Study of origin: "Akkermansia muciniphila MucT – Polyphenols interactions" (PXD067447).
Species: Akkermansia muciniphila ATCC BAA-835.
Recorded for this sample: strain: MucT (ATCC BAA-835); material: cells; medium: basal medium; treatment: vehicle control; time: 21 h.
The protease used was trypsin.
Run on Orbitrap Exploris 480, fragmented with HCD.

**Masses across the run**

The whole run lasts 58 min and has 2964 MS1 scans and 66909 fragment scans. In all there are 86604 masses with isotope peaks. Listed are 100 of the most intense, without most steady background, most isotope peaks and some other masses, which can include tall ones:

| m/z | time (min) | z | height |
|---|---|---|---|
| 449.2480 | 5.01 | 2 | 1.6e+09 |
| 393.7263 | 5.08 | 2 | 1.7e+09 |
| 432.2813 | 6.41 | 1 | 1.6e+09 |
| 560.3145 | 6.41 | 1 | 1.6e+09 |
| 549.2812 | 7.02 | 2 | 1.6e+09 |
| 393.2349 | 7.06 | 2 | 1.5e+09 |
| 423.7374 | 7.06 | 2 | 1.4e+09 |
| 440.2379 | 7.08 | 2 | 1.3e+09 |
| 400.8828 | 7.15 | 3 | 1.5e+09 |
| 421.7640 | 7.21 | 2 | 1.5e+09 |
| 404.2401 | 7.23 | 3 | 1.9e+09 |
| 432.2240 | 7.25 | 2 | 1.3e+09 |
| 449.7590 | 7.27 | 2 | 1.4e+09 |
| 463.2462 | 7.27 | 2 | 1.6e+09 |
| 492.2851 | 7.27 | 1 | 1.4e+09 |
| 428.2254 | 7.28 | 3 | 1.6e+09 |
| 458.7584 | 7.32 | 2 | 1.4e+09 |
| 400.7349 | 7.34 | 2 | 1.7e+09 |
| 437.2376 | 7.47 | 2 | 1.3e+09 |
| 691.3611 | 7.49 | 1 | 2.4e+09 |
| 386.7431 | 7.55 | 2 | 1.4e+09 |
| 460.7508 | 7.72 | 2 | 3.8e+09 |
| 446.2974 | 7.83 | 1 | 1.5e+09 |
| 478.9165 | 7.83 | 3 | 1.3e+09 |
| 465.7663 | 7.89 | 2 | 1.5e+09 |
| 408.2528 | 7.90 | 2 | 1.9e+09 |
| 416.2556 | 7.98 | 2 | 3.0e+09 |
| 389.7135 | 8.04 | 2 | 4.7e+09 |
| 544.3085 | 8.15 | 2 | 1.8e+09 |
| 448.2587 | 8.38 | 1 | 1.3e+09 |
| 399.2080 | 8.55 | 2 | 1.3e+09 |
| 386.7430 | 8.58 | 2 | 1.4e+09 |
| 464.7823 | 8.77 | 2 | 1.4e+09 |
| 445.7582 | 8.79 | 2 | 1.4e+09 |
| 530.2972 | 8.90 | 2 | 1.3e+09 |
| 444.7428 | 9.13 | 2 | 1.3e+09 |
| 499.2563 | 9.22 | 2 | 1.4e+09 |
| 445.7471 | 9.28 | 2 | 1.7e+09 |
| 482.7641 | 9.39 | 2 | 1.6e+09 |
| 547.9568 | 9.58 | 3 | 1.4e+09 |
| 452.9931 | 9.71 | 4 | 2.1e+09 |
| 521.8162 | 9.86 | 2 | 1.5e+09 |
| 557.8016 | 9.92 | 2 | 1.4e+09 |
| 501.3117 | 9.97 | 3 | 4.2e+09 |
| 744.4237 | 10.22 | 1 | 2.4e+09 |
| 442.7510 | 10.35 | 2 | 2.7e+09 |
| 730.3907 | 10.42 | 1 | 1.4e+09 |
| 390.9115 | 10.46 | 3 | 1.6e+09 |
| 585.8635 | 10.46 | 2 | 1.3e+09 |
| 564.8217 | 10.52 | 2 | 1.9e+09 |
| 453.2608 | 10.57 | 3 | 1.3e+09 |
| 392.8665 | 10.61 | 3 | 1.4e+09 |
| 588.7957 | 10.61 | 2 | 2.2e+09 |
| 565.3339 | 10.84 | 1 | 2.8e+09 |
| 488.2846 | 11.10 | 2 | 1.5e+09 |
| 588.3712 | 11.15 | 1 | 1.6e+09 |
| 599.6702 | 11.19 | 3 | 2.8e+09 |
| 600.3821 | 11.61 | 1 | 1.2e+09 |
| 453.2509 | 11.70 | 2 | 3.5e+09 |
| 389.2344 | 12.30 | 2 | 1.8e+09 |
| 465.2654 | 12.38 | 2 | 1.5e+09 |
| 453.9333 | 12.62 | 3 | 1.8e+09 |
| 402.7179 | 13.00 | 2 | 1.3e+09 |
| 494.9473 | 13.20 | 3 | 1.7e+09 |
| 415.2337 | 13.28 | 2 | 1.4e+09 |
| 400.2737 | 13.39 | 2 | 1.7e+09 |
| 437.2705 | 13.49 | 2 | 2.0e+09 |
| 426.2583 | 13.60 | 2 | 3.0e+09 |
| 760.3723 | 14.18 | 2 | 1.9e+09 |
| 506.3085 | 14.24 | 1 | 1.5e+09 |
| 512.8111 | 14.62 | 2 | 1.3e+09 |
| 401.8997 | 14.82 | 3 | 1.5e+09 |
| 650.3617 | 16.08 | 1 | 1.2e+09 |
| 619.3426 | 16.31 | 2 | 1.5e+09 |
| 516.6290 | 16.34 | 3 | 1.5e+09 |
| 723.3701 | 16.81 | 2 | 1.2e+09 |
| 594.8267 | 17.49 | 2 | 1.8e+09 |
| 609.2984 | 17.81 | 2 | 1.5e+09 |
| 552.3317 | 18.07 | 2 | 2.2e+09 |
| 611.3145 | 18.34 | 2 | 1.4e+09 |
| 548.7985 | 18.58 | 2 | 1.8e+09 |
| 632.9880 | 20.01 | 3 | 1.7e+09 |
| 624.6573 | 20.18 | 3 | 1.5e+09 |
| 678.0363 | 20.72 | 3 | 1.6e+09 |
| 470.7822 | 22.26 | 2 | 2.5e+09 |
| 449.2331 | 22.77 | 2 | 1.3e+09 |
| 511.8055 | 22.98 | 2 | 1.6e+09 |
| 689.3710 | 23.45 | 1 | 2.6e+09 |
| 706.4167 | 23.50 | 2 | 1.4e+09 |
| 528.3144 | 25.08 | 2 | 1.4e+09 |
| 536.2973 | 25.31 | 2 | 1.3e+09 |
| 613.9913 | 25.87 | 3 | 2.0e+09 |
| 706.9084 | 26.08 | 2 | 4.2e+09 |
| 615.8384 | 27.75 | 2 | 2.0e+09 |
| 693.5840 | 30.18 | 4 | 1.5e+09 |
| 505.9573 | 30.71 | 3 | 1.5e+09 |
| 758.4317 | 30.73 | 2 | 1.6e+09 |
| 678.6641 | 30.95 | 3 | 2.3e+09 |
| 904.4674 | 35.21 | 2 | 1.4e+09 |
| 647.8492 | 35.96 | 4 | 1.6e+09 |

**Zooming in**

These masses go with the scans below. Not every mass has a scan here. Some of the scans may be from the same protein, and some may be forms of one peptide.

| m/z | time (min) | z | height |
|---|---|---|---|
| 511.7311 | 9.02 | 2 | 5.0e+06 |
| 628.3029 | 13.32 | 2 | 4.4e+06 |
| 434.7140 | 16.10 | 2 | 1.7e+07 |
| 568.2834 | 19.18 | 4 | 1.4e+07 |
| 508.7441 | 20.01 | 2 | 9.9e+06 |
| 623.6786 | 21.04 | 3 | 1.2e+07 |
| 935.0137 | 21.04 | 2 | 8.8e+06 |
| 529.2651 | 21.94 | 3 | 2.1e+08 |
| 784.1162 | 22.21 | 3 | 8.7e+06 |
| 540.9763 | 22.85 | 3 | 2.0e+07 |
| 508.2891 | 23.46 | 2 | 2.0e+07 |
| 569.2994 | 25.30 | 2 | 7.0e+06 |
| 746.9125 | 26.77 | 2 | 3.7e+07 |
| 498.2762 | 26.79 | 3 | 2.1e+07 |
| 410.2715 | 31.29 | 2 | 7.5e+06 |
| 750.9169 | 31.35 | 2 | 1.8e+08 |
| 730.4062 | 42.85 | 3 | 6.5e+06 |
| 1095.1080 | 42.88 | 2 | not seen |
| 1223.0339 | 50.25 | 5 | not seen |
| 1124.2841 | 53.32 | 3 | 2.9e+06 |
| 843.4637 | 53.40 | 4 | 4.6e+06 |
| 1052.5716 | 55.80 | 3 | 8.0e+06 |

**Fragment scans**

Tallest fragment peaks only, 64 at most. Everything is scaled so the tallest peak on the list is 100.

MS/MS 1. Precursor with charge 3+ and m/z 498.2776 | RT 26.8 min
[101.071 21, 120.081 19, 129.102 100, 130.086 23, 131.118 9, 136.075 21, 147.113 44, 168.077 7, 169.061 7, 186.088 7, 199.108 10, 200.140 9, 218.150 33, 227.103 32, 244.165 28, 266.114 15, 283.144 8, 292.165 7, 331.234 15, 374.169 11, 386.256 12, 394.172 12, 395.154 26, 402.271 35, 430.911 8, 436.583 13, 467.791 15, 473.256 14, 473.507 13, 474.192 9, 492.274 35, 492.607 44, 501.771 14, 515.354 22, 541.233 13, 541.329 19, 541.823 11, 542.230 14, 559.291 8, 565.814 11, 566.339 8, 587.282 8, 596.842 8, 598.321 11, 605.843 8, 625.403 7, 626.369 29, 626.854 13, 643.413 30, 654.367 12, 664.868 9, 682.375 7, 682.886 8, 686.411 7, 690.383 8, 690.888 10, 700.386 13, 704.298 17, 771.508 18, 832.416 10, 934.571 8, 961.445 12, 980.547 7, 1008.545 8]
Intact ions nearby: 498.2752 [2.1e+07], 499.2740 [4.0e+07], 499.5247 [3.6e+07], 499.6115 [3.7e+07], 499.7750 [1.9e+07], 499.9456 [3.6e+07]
Top hit: QGPEFYKQLALAK
Probability: 0.99
From: PpiC-type peptidyl-prolyl cis-trans isomerase (Amuc_0289, B2UMS5)
Marked peaks: a1 = 101.071, immonium F = 120.081, y1-H2O = 129.102, y1-NH3 = 130.086, immonium Y = 136.075, y1 = 147.113, b2-H2O = 168.077, b2-NH3 = 169.061, b2 = 186.088, PE-CO internal = 199.108, y2-H2O = 200.140, y2 = 218.150, PE internal = 227.103, b3-NH3 = 266.114, b3 = 283.144, YK internal = 292.165, y3 = 331.234, PEF internal = 374.169, y7 2+ = 386.256, b4-H2O = 394.172, b4-NH3 = 395.154, y4 = 402.271, y11 3+ = 436.583, y8 2+ = 467.791, parent-H2O 3+ = 492.274, parent-NH3 3+ = 492.607, y5 = 515.354, b5-H2O = 541.233, y9 2+ = 541.329, b5-NH3 = 542.230, y10-H2O 2+ = 596.842, y10 2+ = 605.843, y6 = 643.413, y11 2+ = 654.367, y12 2+ = 682.886, b6-H2O = 704.298, y7 = 771.508, y8 = 934.571, b8-NH3 = 961.445

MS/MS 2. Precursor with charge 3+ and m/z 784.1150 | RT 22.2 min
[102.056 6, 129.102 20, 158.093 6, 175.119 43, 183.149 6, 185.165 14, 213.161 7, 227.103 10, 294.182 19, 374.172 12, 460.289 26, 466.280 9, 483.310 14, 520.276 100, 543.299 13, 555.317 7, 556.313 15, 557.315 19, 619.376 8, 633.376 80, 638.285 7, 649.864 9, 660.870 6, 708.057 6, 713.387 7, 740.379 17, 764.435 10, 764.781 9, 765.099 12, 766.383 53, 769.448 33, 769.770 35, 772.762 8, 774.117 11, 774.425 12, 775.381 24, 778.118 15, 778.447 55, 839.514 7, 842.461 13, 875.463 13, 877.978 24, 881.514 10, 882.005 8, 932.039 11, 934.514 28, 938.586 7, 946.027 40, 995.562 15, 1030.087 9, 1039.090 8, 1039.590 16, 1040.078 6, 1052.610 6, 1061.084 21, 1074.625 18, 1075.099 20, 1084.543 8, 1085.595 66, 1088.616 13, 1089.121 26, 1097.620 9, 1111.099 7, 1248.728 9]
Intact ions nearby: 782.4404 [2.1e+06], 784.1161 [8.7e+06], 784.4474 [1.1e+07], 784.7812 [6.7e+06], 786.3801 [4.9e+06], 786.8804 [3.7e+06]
Top hit: IVNRIAATVNGRPITANEVSVR
Probability: 0.99
From: PpiC-type peptidyl-prolyl cis-trans isomerase (Amuc_0289, B2UMS5)
Marked peaks: immonium E = 102.056, y1-NH3 = 158.093, y1 = 175.119, a2 = 185.165, b2 = 213.161, y4 = 460.289, b4-NH3 = 466.280, b4 = 483.310, y10 2+ = 543.299, b11 2+ = 555.317, b12 2+ = 633.376, y12 2+ = 649.864, y7 = 774.425, parent-H2O 3+ = 778.118, parent-NH3 3+ = 778.447, b8 = 839.514, y16 2+ = 842.461, y8 = 875.463, y17 2+ = 877.978, b17 2+ = 881.514, y18 2+ = 934.514, b9 = 938.586, b18 2+ = 946.027, b19 2+ = 995.562, b20-H2O 2+ = 1030.087, b20 2+ = 1039.090, b20 2+ M+1 = 1039.590, b10 = 1052.610, y20-NH3 2+ = 1061.084, y10 = 1085.595, b21 2+ = 1088.616, b21 2+ M+1 = 1089.121, b12-NH3 = 1248.728

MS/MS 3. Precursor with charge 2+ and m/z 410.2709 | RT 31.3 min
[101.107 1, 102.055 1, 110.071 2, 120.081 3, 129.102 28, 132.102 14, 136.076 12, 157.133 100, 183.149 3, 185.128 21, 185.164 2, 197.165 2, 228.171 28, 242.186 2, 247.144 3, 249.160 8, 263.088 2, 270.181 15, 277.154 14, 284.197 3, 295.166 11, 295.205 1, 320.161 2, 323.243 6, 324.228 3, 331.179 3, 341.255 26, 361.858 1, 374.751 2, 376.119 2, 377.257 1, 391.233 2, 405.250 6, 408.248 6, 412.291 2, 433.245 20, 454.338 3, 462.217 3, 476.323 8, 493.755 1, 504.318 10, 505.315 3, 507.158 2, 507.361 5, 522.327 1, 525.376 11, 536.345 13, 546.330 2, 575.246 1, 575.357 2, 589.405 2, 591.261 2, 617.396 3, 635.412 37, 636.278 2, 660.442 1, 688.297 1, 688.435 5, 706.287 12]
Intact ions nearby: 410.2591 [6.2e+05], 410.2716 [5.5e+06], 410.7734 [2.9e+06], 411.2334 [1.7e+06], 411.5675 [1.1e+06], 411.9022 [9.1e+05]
Top hit: AIVKIYI
Probability: 0.99
From: PpiC-type peptidyl-prolyl cis-trans isomerase (Amuc_0289, B2UMS5)
Marked peaks: immonium K = 101.107, y1 = 132.102, immonium Y = 136.076, a2 = 157.133, b2 = 185.128, VK internal = 228.171, KI internal = 242.186, y2-H2O = 277.154, b3 = 284.197, y2 = 295.166, IVK internal = 341.255, y6 2+ = 374.751, KIY internal = 405.250, y3 = 408.248, b4 = 412.291, IVKI internal = 454.338, VKIY internal = 504.318, b5-H2O = 507.361, b5 = 525.376, y4 = 536.345, y5 = 635.412, a6 = 660.442, b6 = 688.435

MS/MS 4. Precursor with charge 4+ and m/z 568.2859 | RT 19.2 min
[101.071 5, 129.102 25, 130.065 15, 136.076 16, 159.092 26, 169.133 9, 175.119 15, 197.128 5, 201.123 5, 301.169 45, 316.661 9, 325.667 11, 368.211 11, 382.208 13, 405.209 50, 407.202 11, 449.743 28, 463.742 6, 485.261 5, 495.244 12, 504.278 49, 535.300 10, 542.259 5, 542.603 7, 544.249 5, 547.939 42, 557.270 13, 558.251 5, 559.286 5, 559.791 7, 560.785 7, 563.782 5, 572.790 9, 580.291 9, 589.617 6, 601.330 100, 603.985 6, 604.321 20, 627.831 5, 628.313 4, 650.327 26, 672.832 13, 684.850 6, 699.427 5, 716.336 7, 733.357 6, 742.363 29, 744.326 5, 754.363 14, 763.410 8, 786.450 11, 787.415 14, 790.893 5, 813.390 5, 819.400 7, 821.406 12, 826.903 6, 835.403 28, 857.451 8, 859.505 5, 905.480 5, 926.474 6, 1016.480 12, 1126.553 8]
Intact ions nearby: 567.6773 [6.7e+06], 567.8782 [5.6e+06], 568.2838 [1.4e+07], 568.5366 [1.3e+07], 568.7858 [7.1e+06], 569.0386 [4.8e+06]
Top hit: RYSKDLYAEKGGDWPVTER
Probability: 0.99
From: PpiC-type peptidyl-prolyl cis-trans isomerase (Amuc_0289, B2UMS5)
Marked peaks: immonium Y = 136.076, immonium W = 159.092, PV-CO internal = 169.133, y1 = 175.119, PV internal = 197.128, VT internal = 201.123, y5 2+ = 301.169, b5-H2O 2+ = 316.661, b5 2+ = 325.667, b6 2+ = 382.208, y3 = 405.209, b3 = 407.202, b7 2+ = 463.742, b13 3+ = 495.244, y4 = 504.278, b4 = 535.300, b14 3+ = 557.270, b9 2+ = 563.782, y10 2+ = 572.790, b15 3+ = 589.617, y5 = 601.330, b10 2+ = 627.831, y11-H2O 2+ = 628.313, b5 = 650.327, y12 2+ = 672.832, b12 2+ = 684.850, b13-H2O 2+ = 733.357, b13 2+ = 742.363, y13 2+ = 754.363, b6 = 763.410, y6 = 787.415, b14 2+ = 835.403, b7 = 926.474, y9 = 1016.480, b9 = 1126.553

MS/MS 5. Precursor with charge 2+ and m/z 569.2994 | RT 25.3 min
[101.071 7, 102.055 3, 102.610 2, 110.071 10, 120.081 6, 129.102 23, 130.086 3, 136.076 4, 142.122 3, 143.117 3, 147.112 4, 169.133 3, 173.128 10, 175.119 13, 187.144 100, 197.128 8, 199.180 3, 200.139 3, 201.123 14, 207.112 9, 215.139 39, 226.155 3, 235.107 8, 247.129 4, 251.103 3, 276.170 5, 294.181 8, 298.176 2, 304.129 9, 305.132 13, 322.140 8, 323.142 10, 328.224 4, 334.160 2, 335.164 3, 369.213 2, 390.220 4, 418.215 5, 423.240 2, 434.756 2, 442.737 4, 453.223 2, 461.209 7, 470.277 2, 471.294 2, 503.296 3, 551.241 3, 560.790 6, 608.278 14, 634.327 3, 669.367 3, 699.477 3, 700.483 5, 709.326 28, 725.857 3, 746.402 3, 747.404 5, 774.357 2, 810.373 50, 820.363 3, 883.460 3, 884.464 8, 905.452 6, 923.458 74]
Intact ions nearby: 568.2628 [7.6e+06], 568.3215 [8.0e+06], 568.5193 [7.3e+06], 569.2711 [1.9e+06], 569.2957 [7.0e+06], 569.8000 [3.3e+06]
Top hit: TILTTFNGDR
Probability: 0.99
From: PpiC-type peptidyl-prolyl cis-trans isomerase (Amuc_0289, B2UMS5)
Marked peaks: immonium F = 120.081, y1 = 175.119, a2 = 187.144, b2-H2O = 197.128, b2 = 215.139, b3 = 328.224, y8-H2O 2+ = 453.223, y4 = 461.209, parent-NH3 2+ = 560.790, y5 = 608.278, y6 = 709.326, y7 = 810.373, y8-H2O = 905.452, y8 = 923.458

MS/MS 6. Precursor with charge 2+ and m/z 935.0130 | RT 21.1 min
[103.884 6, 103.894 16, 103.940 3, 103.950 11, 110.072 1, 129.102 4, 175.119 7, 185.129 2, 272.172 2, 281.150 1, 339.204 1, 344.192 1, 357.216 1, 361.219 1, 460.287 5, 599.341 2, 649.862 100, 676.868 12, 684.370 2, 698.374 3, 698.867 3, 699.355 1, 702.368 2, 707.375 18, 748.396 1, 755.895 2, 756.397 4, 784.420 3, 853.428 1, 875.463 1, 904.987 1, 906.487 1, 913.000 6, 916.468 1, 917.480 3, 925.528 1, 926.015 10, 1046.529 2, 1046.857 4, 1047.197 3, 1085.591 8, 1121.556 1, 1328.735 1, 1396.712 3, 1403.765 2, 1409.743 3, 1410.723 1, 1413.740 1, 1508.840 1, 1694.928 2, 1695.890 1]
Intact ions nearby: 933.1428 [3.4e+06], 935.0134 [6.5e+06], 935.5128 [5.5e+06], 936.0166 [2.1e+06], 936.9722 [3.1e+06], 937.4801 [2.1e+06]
Relative to scan 2, this peptide measures about 481.31 Da lighter. Recurring here: that scan's y1, y4, y8, y10 and y12 2+.
Top hit: IAATVN[+0.9840]GRPITANEVSVR
Probability: 0.99
From: PpiC-type peptidyl-prolyl cis-trans isomerase (Amuc_0289, B2UMS5)
Marked peaks: y1 = 175.119, b2 = 185.129, b4-H2O = 339.204, y3-NH3 = 344.192, b4 = 357.216, y3 = 361.219, y4 = 460.287, y12 2+ = 649.862, y13-H2O 2+ = 698.374, y13-NH3 2+ = 698.867, y13 2+ = 707.375, y14-NH3 2+ = 748.396, y7-H2O = 756.397, b8 = 784.420, y8 = 875.463, parent-H2O 2+ = 926.015, y10 = 1085.591, y13-NH3 = 1396.712, b14 = 1409.743, y13 = 1413.740, b17 = 1694.928

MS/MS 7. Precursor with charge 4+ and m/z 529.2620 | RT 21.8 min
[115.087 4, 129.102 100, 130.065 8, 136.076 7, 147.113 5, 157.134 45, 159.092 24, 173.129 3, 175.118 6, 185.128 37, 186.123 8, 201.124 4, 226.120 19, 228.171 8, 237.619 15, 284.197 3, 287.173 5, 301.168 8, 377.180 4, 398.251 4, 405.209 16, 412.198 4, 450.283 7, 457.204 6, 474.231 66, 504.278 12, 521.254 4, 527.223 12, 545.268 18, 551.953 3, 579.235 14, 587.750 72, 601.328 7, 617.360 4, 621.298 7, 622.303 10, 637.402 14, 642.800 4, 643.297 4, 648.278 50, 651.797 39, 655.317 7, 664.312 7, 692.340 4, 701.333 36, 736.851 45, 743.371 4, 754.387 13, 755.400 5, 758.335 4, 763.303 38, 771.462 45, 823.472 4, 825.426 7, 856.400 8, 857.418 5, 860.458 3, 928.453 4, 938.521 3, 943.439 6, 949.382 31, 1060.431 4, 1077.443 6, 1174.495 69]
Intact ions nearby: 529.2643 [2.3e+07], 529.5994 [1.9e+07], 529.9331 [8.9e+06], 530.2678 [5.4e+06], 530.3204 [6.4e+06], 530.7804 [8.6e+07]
Relative to scan 4, the neutral mass is about 156.10 Da lighter. The peaks in common include scan 4's y1, y3, y4, y5 and y5 2+. Shifted by that mass, divided by the ion's charge: that scan's b13 2+ to 664.312 (b12 2+ here).
Top hit: YSKDLYAEKGGDWPVTER
Probability: 0.90
From: PpiC-type peptidyl-prolyl cis-trans isomerase (Amuc_0289, B2UMS5)
Marked peaks: immonium Y = 136.076, immonium W = 159.092, y1 = 175.118, y5 2+ = 301.168, b6-NH3 2+ = 377.180, y3 = 405.209, b7-H2O 2+ = 412.198, y4 = 504.278, y5 = 601.328, b12 2+ = 664.312
Likely co-fragmented peptide: LAVKPQWDCAPSRD [z=3] - b2 = 185.128, b3 = 284.197, y4 = 474.231, y5 = 545.268, b6 = 637.402, y6 = 648.278, y7 = 763.303, y8 = 949.382, y9 = 1077.443, y10 = 1174.495

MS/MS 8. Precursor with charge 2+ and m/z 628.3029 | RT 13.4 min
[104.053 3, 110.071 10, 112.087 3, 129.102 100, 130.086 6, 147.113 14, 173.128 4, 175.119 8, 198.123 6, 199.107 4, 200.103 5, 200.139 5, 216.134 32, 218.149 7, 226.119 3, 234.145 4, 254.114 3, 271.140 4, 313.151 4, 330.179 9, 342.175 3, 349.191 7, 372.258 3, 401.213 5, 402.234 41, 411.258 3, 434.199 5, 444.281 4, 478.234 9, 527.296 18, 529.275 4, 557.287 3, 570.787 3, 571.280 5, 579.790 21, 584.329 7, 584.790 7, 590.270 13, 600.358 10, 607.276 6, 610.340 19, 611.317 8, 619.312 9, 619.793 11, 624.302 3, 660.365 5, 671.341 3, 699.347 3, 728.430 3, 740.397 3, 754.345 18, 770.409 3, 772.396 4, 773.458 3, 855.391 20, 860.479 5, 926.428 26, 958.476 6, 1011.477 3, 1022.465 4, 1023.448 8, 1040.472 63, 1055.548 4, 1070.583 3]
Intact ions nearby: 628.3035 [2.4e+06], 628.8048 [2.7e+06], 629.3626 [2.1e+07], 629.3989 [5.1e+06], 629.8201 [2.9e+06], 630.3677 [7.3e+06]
Top hit: SKNATFEEMAK
Probability: 0.99
From: PpiC-type peptidyl-prolyl cis-trans isomerase (Amuc_0289, B2UMS5)
Marked peaks: immonium M = 104.053, y1-H2O = 129.102, y1-NH3 = 130.086, y1 = 147.113, b2-H2O = 198.123, b2-NH3 = 199.107, y2-H2O = 200.139, b2 = 216.134, y2 = 218.149, b3-NH3 = 313.151, b3 = 330.179, y3 = 349.191, b4 = 401.213, y4 = 478.234, y10 2+ = 584.790, y5 = 607.276, parent-NH3 2+ = 619.793, y6 = 754.345, y7 = 855.391, y8 = 926.428, y9-H2O = 1022.465, y9-NH3 = 1023.448, y9 = 1040.472

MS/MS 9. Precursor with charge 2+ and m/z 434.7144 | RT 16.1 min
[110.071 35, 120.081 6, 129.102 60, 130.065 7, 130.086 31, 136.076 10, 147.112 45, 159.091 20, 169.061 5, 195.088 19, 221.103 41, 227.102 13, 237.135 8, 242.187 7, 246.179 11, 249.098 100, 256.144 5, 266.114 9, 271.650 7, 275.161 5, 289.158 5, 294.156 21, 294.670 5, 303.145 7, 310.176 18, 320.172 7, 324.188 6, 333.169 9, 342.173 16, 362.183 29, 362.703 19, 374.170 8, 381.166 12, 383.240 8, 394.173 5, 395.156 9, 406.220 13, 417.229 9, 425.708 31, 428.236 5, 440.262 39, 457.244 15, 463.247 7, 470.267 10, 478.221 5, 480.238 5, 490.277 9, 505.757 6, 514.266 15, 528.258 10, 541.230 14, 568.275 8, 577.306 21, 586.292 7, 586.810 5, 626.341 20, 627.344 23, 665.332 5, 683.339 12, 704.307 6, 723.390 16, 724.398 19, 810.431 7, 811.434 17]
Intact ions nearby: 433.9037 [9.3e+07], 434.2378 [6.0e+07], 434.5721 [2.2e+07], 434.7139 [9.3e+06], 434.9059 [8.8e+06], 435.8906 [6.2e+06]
Relative to scan 1, the neutral mass is about 624.40 Da lighter. Shared peaks include scan 1's y1. Shifted by that mass, divided by the ion's charge: that scan's y8 to 310.176 (y2 here), y11 2+ to 342.173 (y5 2+ here).
Top hit: QGPEFYK
Probability: 0.99
From: PpiC-type peptidyl-prolyl cis-trans isomerase (Amuc_0289, B2UMS5)
Marked peaks: immonium F = 120.081, y1-H2O = 129.102, y1-NH3 = 130.086, immonium Y = 136.076, y1 = 147.112, b2-NH3 = 169.061, b3-NH3 = 266.114, y2 = 310.176, y5-H2O 2+ = 333.169, y5 2+ = 342.173, PEF internal = 374.170, b4-H2O = 394.173, b4-NH3 = 395.156, parent-H2O 2+ = 425.708, y3 = 457.244, y4-H2O = 568.275, y4 = 586.292, y5-H2O = 665.332, y5 = 683.339, b6-H2O = 704.307

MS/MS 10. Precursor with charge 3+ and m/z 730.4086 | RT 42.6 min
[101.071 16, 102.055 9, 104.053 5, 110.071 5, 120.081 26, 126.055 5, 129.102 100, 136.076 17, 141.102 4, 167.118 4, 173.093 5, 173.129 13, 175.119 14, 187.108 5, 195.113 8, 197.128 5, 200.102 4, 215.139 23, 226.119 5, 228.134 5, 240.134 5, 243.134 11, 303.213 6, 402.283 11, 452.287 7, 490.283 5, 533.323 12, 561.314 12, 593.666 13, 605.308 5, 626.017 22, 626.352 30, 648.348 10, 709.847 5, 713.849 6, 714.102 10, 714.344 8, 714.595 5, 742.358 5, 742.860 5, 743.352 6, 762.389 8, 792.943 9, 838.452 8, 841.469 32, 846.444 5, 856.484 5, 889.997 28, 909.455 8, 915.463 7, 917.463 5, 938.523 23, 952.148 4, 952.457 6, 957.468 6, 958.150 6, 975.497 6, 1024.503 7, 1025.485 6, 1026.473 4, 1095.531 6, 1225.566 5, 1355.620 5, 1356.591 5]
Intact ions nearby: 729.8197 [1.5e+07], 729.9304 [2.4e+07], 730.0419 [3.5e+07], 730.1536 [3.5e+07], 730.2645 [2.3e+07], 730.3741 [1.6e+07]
Top hit: ELAPPPPLSAIKEQIDIMAR
Probability: 0.90
From: PpiC-type peptidyl-prolyl cis-trans isomerase (Amuc_0289, B2UMS5)
Marked peaks: immonium Q = 101.071, a1 = 102.055, immonium M = 104.053, y1 = 175.119, a2 = 215.139, b2 = 243.134, y4 = 490.283, y5 = 605.308, y17 3+ = 626.017, y17 3+ M+1 = 626.352, y15 2+ = 841.469, y7 = 846.444, y16 2+ = 889.997, y17 2+ = 938.523, y8 = 975.497

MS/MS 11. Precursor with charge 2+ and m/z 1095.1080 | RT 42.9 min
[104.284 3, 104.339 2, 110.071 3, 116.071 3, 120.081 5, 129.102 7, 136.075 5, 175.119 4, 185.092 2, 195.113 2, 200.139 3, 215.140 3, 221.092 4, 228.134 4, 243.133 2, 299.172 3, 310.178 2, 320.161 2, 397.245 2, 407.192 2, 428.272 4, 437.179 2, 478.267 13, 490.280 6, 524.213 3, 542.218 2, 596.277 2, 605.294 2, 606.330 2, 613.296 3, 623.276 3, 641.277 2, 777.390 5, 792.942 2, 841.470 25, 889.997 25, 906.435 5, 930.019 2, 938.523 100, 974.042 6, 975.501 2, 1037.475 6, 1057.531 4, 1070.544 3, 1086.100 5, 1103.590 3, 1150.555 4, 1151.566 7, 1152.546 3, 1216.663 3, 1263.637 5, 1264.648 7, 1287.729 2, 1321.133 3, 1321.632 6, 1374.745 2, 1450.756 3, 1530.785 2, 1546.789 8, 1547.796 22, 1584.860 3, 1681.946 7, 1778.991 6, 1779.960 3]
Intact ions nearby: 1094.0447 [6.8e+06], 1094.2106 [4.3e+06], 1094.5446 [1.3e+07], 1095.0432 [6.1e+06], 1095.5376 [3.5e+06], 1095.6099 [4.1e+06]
The same neutral mass as scan 10, at another charge and at about the same time. The peaks in common include that scan's b2, y1, y4, y8, y15 2+, y16 2+ and y17 2+.
Top hit: ELAPPPPLSAIKEQIDIMAR
Probability: 0.99
From: PpiC-type peptidyl-prolyl cis-trans isomerase (Amuc_0289, B2UMS5)
Marked peaks: y1 = 175.119, PP internal = 195.113, a2 = 215.140, b2 = 243.133, y4 = 490.280, b15 2+ = 792.942, y15 2+ = 841.470, y16 2+ = 889.997, y17-NH3 2+ = 930.019, y17 2+ = 938.523, y18 2+ = 974.042, y8 = 975.501, parent-H2O 2+ = 1086.100, y9 = 1103.590, y10 = 1216.663, y11 = 1287.729, y12 = 1374.745, y14 = 1584.860, y15 = 1681.946, y16 = 1778.991
Likely co-fragmented peptide: YGVSSFPSVLLMEGNGAPYAK [z=2] - b2 = 221.092, b3 = 320.161, b4 = 407.192, y4 = 478.267, y6 = 606.330, y8 = 777.390, y9 = 906.435, y10 = 1037.475, y11 = 1150.555, y12 = 1263.637, y15 = 1546.789

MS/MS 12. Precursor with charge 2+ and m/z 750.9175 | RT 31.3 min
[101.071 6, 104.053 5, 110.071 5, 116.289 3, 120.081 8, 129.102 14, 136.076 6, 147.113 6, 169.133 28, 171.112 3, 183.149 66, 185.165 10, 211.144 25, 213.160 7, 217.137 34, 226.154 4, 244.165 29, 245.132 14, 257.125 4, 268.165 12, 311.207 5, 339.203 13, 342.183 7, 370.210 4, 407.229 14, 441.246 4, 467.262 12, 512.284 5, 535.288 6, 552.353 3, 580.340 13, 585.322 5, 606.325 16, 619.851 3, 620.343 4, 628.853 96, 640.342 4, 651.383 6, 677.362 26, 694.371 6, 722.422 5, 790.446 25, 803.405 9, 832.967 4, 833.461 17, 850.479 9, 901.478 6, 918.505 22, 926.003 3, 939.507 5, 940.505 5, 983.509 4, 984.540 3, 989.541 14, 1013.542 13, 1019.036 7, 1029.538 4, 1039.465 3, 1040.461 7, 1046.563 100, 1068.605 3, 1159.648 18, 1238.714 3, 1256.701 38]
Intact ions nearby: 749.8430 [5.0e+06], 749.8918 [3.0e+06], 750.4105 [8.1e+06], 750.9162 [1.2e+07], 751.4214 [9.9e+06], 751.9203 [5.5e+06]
Top hit: LMPIGAQLAAQYPK
Probability: 0.99
From: PpiC-type peptidyl-prolyl cis-trans isomerase (Amuc_0289, B2UMS5)
Marked peaks: immonium Q = 101.071, immonium M = 104.053, y1-H2O = 129.102, immonium Y = 136.076, y1 = 147.113, IG internal = 171.112, PI-CO internal = 183.149, PI internal = 211.144, a2 = 217.137, y2-H2O = 226.154, y2 = 244.165, b2 = 245.132, GAQ internal = 257.125, PIG internal = 268.165, PIGA internal = 339.203, b3 = 342.183, IGAQ internal = 370.210, y3 = 407.229, PIGAQ internal = 467.262, y4 = 535.288, y5 = 606.325, y12-NH3 2+ = 620.343, y12 2+ = 628.853, y6 = 677.362, y13 2+ = 694.371, y7 = 790.446, y8-NH3 = 901.478, y8 = 918.505, y9 = 989.541, y10-NH3 = 1029.538, y10 = 1046.563, y11 = 1159.648, y12 = 1256.701

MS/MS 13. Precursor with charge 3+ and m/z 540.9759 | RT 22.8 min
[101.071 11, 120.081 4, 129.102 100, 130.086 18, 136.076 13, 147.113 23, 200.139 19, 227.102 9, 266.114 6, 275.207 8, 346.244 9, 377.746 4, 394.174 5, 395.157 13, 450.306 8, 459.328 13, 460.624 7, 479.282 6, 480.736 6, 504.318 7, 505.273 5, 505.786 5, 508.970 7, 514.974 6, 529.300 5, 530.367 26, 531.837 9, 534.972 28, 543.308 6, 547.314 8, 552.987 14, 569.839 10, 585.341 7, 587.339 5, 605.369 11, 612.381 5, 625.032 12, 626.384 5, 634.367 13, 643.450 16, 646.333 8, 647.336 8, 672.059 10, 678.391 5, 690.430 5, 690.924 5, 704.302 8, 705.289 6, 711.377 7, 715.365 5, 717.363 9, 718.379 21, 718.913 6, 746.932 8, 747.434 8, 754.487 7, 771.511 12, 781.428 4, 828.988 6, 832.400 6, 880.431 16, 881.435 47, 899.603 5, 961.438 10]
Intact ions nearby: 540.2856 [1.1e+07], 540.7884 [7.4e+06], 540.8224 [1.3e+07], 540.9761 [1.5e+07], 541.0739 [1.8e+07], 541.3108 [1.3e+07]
Against scan 1, the neutral mass is about 128.09 Da heavier. Recurring here: scan 1's y1. Shifted by that mass: scan 1's y2 to 346.244 (y3 here), y3 to 459.328 (y4 here), y4 to 530.367 (y5 here), y5 to 643.450 (y6 here), y6 to 771.511 (y7 here).
Top hit: QGPEFYKQLALAKK
Probability: 0.99
From: PpiC-type peptidyl-prolyl cis-trans isomerase (Amuc_0289, B2UMS5)
Marked peaks: a1 = 101.071, immonium F = 120.081, y1-H2O = 129.102, y1-NH3 = 130.086, immonium Y = 136.076, y1 = 147.113, AK internal = 200.139, PE internal = 227.102, b3-NH3 = 266.114, y2 = 275.207, y3 = 346.244, y7-NH3 2+ = 377.746, b4-H2O = 394.174, b4-NH3 = 395.157, y8 2+ = 450.306, y4 = 459.328, y12 3+ = 479.282, b8-H2O 2+ = 480.736, y5 = 530.367, y9 2+ = 531.837, parent-H2O 3+ = 534.972, y10 2+ = 605.369, y6 = 643.450, b6-H2O = 704.302, b6-NH3 = 705.289, y13 2+ = 746.932, y13 2+ M+1 = 747.434, y7-NH3 = 754.487, y7 = 771.511, b7-H2O = 832.400, y8 = 899.603, b8-NH3 = 961.438

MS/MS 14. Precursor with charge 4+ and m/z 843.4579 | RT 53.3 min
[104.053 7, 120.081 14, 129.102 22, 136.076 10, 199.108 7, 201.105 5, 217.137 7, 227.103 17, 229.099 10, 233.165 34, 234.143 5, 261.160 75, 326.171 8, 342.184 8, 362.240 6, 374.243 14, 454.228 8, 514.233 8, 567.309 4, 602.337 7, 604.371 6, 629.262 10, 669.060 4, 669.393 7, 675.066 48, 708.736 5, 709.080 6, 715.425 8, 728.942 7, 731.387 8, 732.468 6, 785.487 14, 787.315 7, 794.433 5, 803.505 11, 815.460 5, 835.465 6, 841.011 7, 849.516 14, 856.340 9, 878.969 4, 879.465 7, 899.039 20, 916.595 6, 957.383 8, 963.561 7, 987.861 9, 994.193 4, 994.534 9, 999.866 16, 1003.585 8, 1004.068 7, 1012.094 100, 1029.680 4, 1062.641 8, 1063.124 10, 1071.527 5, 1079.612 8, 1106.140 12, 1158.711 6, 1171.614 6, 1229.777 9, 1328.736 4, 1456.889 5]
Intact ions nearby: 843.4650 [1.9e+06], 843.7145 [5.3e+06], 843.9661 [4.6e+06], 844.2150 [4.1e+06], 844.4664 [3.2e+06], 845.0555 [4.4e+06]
Top hit: IFIPMLGDDSASTPEVQLNLAELIAKEIKSK
Probability: 0.99
From: PpiC-type peptidyl-prolyl cis-trans isomerase (Amuc_0289, B2UMS5)
Marked peaks: immonium M = 104.053, immonium F = 120.081, y1-H2O = 129.102, TP internal = 199.108, PM-CO internal = 201.105, PE internal = 227.103, PM internal = 229.099, a2 = 233.165, y2 = 234.143, b2 = 261.160, PEV internal = 326.171, IPM internal = 342.184, y3 = 362.240, b3 = 374.243, PEVQ internal = 454.228, PMLGD internal = 514.233, b5 = 602.337, y5 = 604.371, PMLGDD internal = 629.262, y18 3+ = 675.066, y19 3+ = 708.736, b6 = 715.425, y13 2+ = 728.942, y6 = 732.468, y14 2+ = 785.487, y7 = 803.505, y15-NH3 2+ = 841.011, y15 2+ = 849.516, y16 2+ = 899.039, y8 = 916.595, y17 2+ = 963.561, y28 3+ = 999.866, y18-NH3 2+ = 1003.585, y18 2+ = 1012.094, y9 = 1029.680, b10-H2O = 1071.527, y20 2+ = 1106.140, y10 = 1158.711, y13 = 1456.889

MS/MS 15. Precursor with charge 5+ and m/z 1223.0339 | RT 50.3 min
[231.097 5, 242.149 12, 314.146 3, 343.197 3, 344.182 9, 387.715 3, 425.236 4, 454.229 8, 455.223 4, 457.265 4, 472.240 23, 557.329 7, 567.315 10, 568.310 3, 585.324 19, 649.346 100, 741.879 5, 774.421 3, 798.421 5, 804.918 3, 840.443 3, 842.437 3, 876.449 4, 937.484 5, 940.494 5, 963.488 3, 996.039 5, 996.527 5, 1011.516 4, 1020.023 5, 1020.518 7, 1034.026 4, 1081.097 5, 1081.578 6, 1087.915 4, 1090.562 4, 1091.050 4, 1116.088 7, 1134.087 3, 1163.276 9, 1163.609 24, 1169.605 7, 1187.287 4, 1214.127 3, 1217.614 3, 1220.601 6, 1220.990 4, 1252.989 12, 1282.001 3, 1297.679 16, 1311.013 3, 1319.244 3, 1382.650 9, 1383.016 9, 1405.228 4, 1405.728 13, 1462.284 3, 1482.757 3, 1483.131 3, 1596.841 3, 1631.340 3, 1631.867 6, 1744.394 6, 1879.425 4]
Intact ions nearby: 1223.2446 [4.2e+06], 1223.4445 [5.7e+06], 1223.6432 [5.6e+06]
Top hit: no confident match

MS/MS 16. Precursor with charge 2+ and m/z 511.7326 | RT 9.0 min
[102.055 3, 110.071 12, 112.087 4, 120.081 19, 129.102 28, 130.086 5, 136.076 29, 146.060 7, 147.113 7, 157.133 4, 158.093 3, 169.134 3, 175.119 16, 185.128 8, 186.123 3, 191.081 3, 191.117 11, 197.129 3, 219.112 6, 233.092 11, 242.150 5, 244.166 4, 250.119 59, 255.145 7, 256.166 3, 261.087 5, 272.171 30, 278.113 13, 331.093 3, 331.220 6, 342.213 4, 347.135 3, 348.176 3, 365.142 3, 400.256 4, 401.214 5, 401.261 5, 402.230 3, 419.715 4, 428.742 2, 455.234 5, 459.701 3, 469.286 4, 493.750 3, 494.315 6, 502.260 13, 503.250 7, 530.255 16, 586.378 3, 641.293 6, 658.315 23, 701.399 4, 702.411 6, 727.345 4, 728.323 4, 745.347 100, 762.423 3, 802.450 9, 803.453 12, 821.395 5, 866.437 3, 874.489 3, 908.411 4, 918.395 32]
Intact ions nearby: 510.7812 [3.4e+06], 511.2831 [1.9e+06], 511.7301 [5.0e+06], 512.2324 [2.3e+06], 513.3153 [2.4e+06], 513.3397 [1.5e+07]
Top hit: NYSQEEPR
Probability: 0.99
From: Permease YjgP/YjgQ family protein (Amuc_1510, B2UL58)
Marked peaks: immonium E = 102.055, immonium R-NH3 = 112.087, immonium Y = 136.076, y1-NH3 = 158.093, y1 = 175.119, a2 = 250.119, y2-NH3 = 255.145, b2-NH3 = 261.087, y2 = 272.171, b2 = 278.113, b3-H2O = 347.135, b3 = 365.142, y3 = 401.214, y4 = 530.255, y5-NH3 = 641.293, y5 = 658.315, y6-NH3 = 728.323, y6 = 745.347, y7 = 908.411

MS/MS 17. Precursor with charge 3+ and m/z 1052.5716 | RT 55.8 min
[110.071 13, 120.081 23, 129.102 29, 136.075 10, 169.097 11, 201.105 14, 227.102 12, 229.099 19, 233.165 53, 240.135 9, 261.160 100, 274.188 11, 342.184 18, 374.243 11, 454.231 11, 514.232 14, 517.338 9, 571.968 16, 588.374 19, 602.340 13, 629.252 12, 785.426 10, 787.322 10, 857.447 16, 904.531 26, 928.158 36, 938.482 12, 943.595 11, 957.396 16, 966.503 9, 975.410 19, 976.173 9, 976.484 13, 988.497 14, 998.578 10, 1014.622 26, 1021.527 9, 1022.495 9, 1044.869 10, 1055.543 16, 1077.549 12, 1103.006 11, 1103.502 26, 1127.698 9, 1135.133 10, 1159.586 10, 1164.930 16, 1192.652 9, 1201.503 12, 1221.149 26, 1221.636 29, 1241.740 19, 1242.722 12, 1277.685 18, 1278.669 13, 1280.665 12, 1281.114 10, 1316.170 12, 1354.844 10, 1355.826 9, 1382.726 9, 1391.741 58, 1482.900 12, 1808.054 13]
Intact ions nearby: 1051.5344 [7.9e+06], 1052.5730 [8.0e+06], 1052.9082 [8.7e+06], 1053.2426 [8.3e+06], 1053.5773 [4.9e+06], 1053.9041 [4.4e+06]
Against scan 14, the neutral mass is about 215.11 Da lighter. Shared peaks include scan 14's b2, b3 and b5. Moved by the same mass, divided by the ion's charge: that scan's y10 to 943.595 (y8 here), y18 2+ to 904.531 (y16 2+ here), y20 2+ to 998.578 (y18 2+ here), y28 3+ to 928.158 (y26 3+ here).
Top hit: IFIPMLGDDSASTPEVQLNLAELIAKEIK
Probability: 0.99
From: PpiC-type peptidyl-prolyl cis-trans isomerase (Amuc_0289, B2UMS5)
Marked peaks: immonium F = 120.081, y1-H2O = 129.102, PE internal = 227.102, a2 = 233.165, b2 = 261.160, IPM internal = 342.184, b3 = 374.243, PEVQ internal = 454.231, PMLGD internal = 514.232, y4 = 517.338, y5 = 588.374, b5 = 602.340, y16 2+ = 904.531, y26 3+ = 928.158, y8 = 943.595, y18 2+ = 998.578, y9 = 1014.622, y10 = 1127.698, y21 2+ = 1135.133, y22 2+ = 1192.652, y23 2+ = 1221.149, y11 = 1241.740, y24 2+ = 1277.685, y12 = 1354.844, y26-H2O 2+ = 1382.726, y26 2+ = 1391.741, y13 = 1482.900, y16 = 1808.054

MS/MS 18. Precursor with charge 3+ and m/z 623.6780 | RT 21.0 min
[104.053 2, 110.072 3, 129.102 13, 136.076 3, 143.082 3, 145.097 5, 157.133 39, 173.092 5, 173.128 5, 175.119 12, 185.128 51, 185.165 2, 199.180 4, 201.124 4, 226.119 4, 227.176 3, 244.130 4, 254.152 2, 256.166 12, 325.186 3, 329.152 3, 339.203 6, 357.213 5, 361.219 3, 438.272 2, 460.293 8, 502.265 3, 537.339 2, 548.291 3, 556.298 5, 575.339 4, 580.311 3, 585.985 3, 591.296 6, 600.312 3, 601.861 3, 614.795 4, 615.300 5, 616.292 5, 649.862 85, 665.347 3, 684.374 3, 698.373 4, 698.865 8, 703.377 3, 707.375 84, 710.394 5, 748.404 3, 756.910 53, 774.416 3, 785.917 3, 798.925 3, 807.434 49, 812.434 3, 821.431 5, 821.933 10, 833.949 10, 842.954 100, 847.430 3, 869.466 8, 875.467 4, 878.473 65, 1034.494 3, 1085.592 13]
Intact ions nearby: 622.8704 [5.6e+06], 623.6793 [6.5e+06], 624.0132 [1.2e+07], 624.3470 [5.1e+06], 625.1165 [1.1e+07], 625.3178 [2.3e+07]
Same neutral mass as scan 6, in a different charge state and at about the same time. Shared peaks include scan 6's b2, b4, y1, y3, y4, y10, y12 2+ and y13 2+.
Top hit: IAATVN[+0.9840]GRPITANEVSVR
Probability: 0.99
From: PpiC-type peptidyl-prolyl cis-trans isomerase (Amuc_0289, B2UMS5)
Marked peaks: AA internal = 143.082, AT-CO internal = 145.097, a2 = 157.133, AT internal = 173.092, TV-CO internal = 173.128, y1 = 175.119, b2 = 185.128, TV internal = 201.124, AAT-H2O internal = 226.119, AAT internal = 244.130, b3 = 256.166, b4-H2O = 339.203, b4 = 357.213, y3 = 361.219, b5-H2O = 438.272, y4 = 460.293, y17 3+ = 585.985, y12 2+ = 649.862, y13-H2O 2+ = 698.373, y13-NH3 2+ = 698.865, y6 = 703.377, y13 2+ = 707.375, y14-NH3 2+ = 748.404, y14 2+ = 756.910, y7 = 774.416, y15-NH3 2+ = 798.925, y15 2+ = 807.434, y16-H2O 2+ = 833.949, y16 2+ = 842.954, y17-H2O 2+ = 869.466, y17 2+ = 878.473, y10 = 1085.592

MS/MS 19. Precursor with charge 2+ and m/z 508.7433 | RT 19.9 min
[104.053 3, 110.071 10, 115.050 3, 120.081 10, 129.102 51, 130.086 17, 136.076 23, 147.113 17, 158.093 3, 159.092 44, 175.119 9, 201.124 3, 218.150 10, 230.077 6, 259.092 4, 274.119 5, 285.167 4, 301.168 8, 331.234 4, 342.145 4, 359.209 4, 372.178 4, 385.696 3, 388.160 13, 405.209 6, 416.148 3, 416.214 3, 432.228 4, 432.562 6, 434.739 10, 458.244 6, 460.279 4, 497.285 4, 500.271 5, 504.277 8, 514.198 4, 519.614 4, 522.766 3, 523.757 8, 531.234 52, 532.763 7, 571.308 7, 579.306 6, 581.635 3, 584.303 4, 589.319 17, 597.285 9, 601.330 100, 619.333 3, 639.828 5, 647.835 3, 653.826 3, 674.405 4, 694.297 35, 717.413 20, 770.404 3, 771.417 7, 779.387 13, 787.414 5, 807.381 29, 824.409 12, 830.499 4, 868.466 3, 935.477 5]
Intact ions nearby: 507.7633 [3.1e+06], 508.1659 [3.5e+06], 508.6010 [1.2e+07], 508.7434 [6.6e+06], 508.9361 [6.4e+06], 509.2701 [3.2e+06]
Against scan 7, the neutral mass is about 1097.55 Da lighter. Recurring here: scan 7's y1, y3, y4, y5 and y5 2+.
Top hit: GGDWPVTER
Probability: 0.99
From: PpiC-type peptidyl-prolyl cis-trans isomerase (Amuc_0289, B2UMS5)
Marked peaks: b2 = 115.050, y1-NH3 = 158.093, immonium W = 159.092, y1 = 175.119, b3 = 230.077, y5 2+ = 301.168, y6-NH3 2+ = 385.696, y3 = 405.209, y4 = 504.277, y5-NH3 = 584.303, y5 = 601.330, y6 = 787.414

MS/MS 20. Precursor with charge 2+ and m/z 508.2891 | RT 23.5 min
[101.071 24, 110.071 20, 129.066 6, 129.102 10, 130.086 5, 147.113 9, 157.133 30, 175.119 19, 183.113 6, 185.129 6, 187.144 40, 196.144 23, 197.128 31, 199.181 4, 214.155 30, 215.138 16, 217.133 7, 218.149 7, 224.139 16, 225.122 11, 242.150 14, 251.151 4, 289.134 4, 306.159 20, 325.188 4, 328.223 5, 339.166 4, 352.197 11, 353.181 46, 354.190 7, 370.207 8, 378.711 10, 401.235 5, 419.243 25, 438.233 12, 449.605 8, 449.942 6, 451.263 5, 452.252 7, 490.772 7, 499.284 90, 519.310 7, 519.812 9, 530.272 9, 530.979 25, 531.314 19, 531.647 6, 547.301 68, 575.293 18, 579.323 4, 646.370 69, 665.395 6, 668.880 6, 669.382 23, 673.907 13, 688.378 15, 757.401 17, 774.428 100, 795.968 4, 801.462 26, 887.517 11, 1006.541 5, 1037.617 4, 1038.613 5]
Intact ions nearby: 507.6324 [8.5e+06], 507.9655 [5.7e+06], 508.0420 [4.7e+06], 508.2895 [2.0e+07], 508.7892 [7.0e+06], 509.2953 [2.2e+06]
Top hit: QLQVQIMR
Probability: 0.99
From: PpiC-type peptidyl-prolyl cis-trans isomerase (Amuc_0289, B2UMS5)
Marked peaks: a1 = 101.071, y1 = 175.119, a2 = 214.155, b2-H2O = 224.139, b2-NH3 = 225.122, b2 = 242.150, y2-NH3 = 289.134, y2 = 306.159, b3-H2O = 352.197, b3-NH3 = 353.181, b3 = 370.207, y3-H2O = 401.235, y3 = 419.243, b4-H2O = 451.263, b4-NH3 = 452.252, parent-H2O 2+ = 499.284, y4-NH3 = 530.272, y4 = 547.301, b5-H2O = 579.323, y5 = 646.370, y6-NH3 = 757.401, y6 = 774.428, y7 = 887.517
Likely co-fragmented peptide: TLLLHGFSK [z=2] - y1 = 147.113, b2 = 215.138, b3 = 328.223, y4 = 438.233, y5 = 575.293, y6 = 688.378, y7 = 801.462

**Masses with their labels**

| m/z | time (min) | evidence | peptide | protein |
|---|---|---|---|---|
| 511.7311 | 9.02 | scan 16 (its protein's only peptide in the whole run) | NYSQEEPR | Permease YjgP/YjgQ family protein (B2UL58) (rests on one peptide) |
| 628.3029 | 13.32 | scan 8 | SKNATFEEMAK | PpiC-type peptidyl-prolyl cis-trans isomerase (B2UMS5) |
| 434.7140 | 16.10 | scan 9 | QGPEFYK | PpiC-type peptidyl-prolyl cis-trans isomerase (B2UMS5) |
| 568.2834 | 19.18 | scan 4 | RYSKDLYAEKGGDWPVTER | PpiC-type peptidyl-prolyl cis-trans isomerase (B2UMS5) |
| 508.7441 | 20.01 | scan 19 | GGDWPVTER | PpiC-type peptidyl-prolyl cis-trans isomerase (B2UMS5) |
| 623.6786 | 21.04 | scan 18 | IAATVN[+0.9840]GRPITANEVSVR | PpiC-type peptidyl-prolyl cis-trans isomerase (B2UMS5) |
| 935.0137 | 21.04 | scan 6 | IAATVN[+0.9840]GRPITANEVSVR | PpiC-type peptidyl-prolyl cis-trans isomerase (B2UMS5) |
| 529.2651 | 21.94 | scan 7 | YSKDLYAEKGGDWPVTER | PpiC-type peptidyl-prolyl cis-trans isomerase (B2UMS5) |
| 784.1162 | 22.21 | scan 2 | IVNRIAATVNGRPITANEVSVR | PpiC-type peptidyl-prolyl cis-trans isomerase (B2UMS5) |
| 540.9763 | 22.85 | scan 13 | QGPEFYKQLALAKK | PpiC-type peptidyl-prolyl cis-trans isomerase (B2UMS5) |
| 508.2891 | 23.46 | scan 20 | QLQVQIMR | PpiC-type peptidyl-prolyl cis-trans isomerase (B2UMS5) |
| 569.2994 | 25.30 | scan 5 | TILTTFNGDR | PpiC-type peptidyl-prolyl cis-trans isomerase (B2UMS5) |
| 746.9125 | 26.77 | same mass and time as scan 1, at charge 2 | QGPEFYKQLALAK | PpiC-type peptidyl-prolyl cis-trans isomerase (B2UMS5) |
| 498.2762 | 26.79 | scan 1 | QGPEFYKQLALAK | PpiC-type peptidyl-prolyl cis-trans isomerase (B2UMS5) |
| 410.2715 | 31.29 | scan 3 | AIVKIYI | PpiC-type peptidyl-prolyl cis-trans isomerase (B2UMS5) |
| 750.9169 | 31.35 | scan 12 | LMPIGAQLAAQYPK | PpiC-type peptidyl-prolyl cis-trans isomerase (B2UMS5) |
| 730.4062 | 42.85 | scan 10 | ELAPPPPLSAIKEQIDIMAR | PpiC-type peptidyl-prolyl cis-trans isomerase (B2UMS5) |
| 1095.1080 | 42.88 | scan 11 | ELAPPPPLSAIKEQIDIMAR | PpiC-type peptidyl-prolyl cis-trans isomerase (B2UMS5) |
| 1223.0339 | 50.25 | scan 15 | no label | - |
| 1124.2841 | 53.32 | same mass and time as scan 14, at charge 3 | IFIPMLGDDSASTPEVQLNLAELIAKEIKSK | PpiC-type peptidyl-prolyl cis-trans isomerase (B2UMS5) |
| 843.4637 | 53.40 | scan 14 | IFIPMLGDDSASTPEVQLNLAELIAKEIKSK | PpiC-type peptidyl-prolyl cis-trans isomerase (B2UMS5) |
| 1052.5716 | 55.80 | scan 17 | IFIPMLGDDSASTPEVQLNLAELIAKEIK | PpiC-type peptidyl-prolyl cis-trans isomerase (B2UMS5) |

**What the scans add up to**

- Scans 1, 2, 3, 4, 5, 6, 7, 8, 9, 10, 11, 12, 13, 14, 17, 18, 19 and 20: 16 peptides of PpiC-type peptidyl-prolyl cis-trans isomerase (Amuc_0289, B2UMS5). These scans cover residues 81-130, 165-174, 198-205, 244-302, 340-359 and 378-384 of its 384 residues.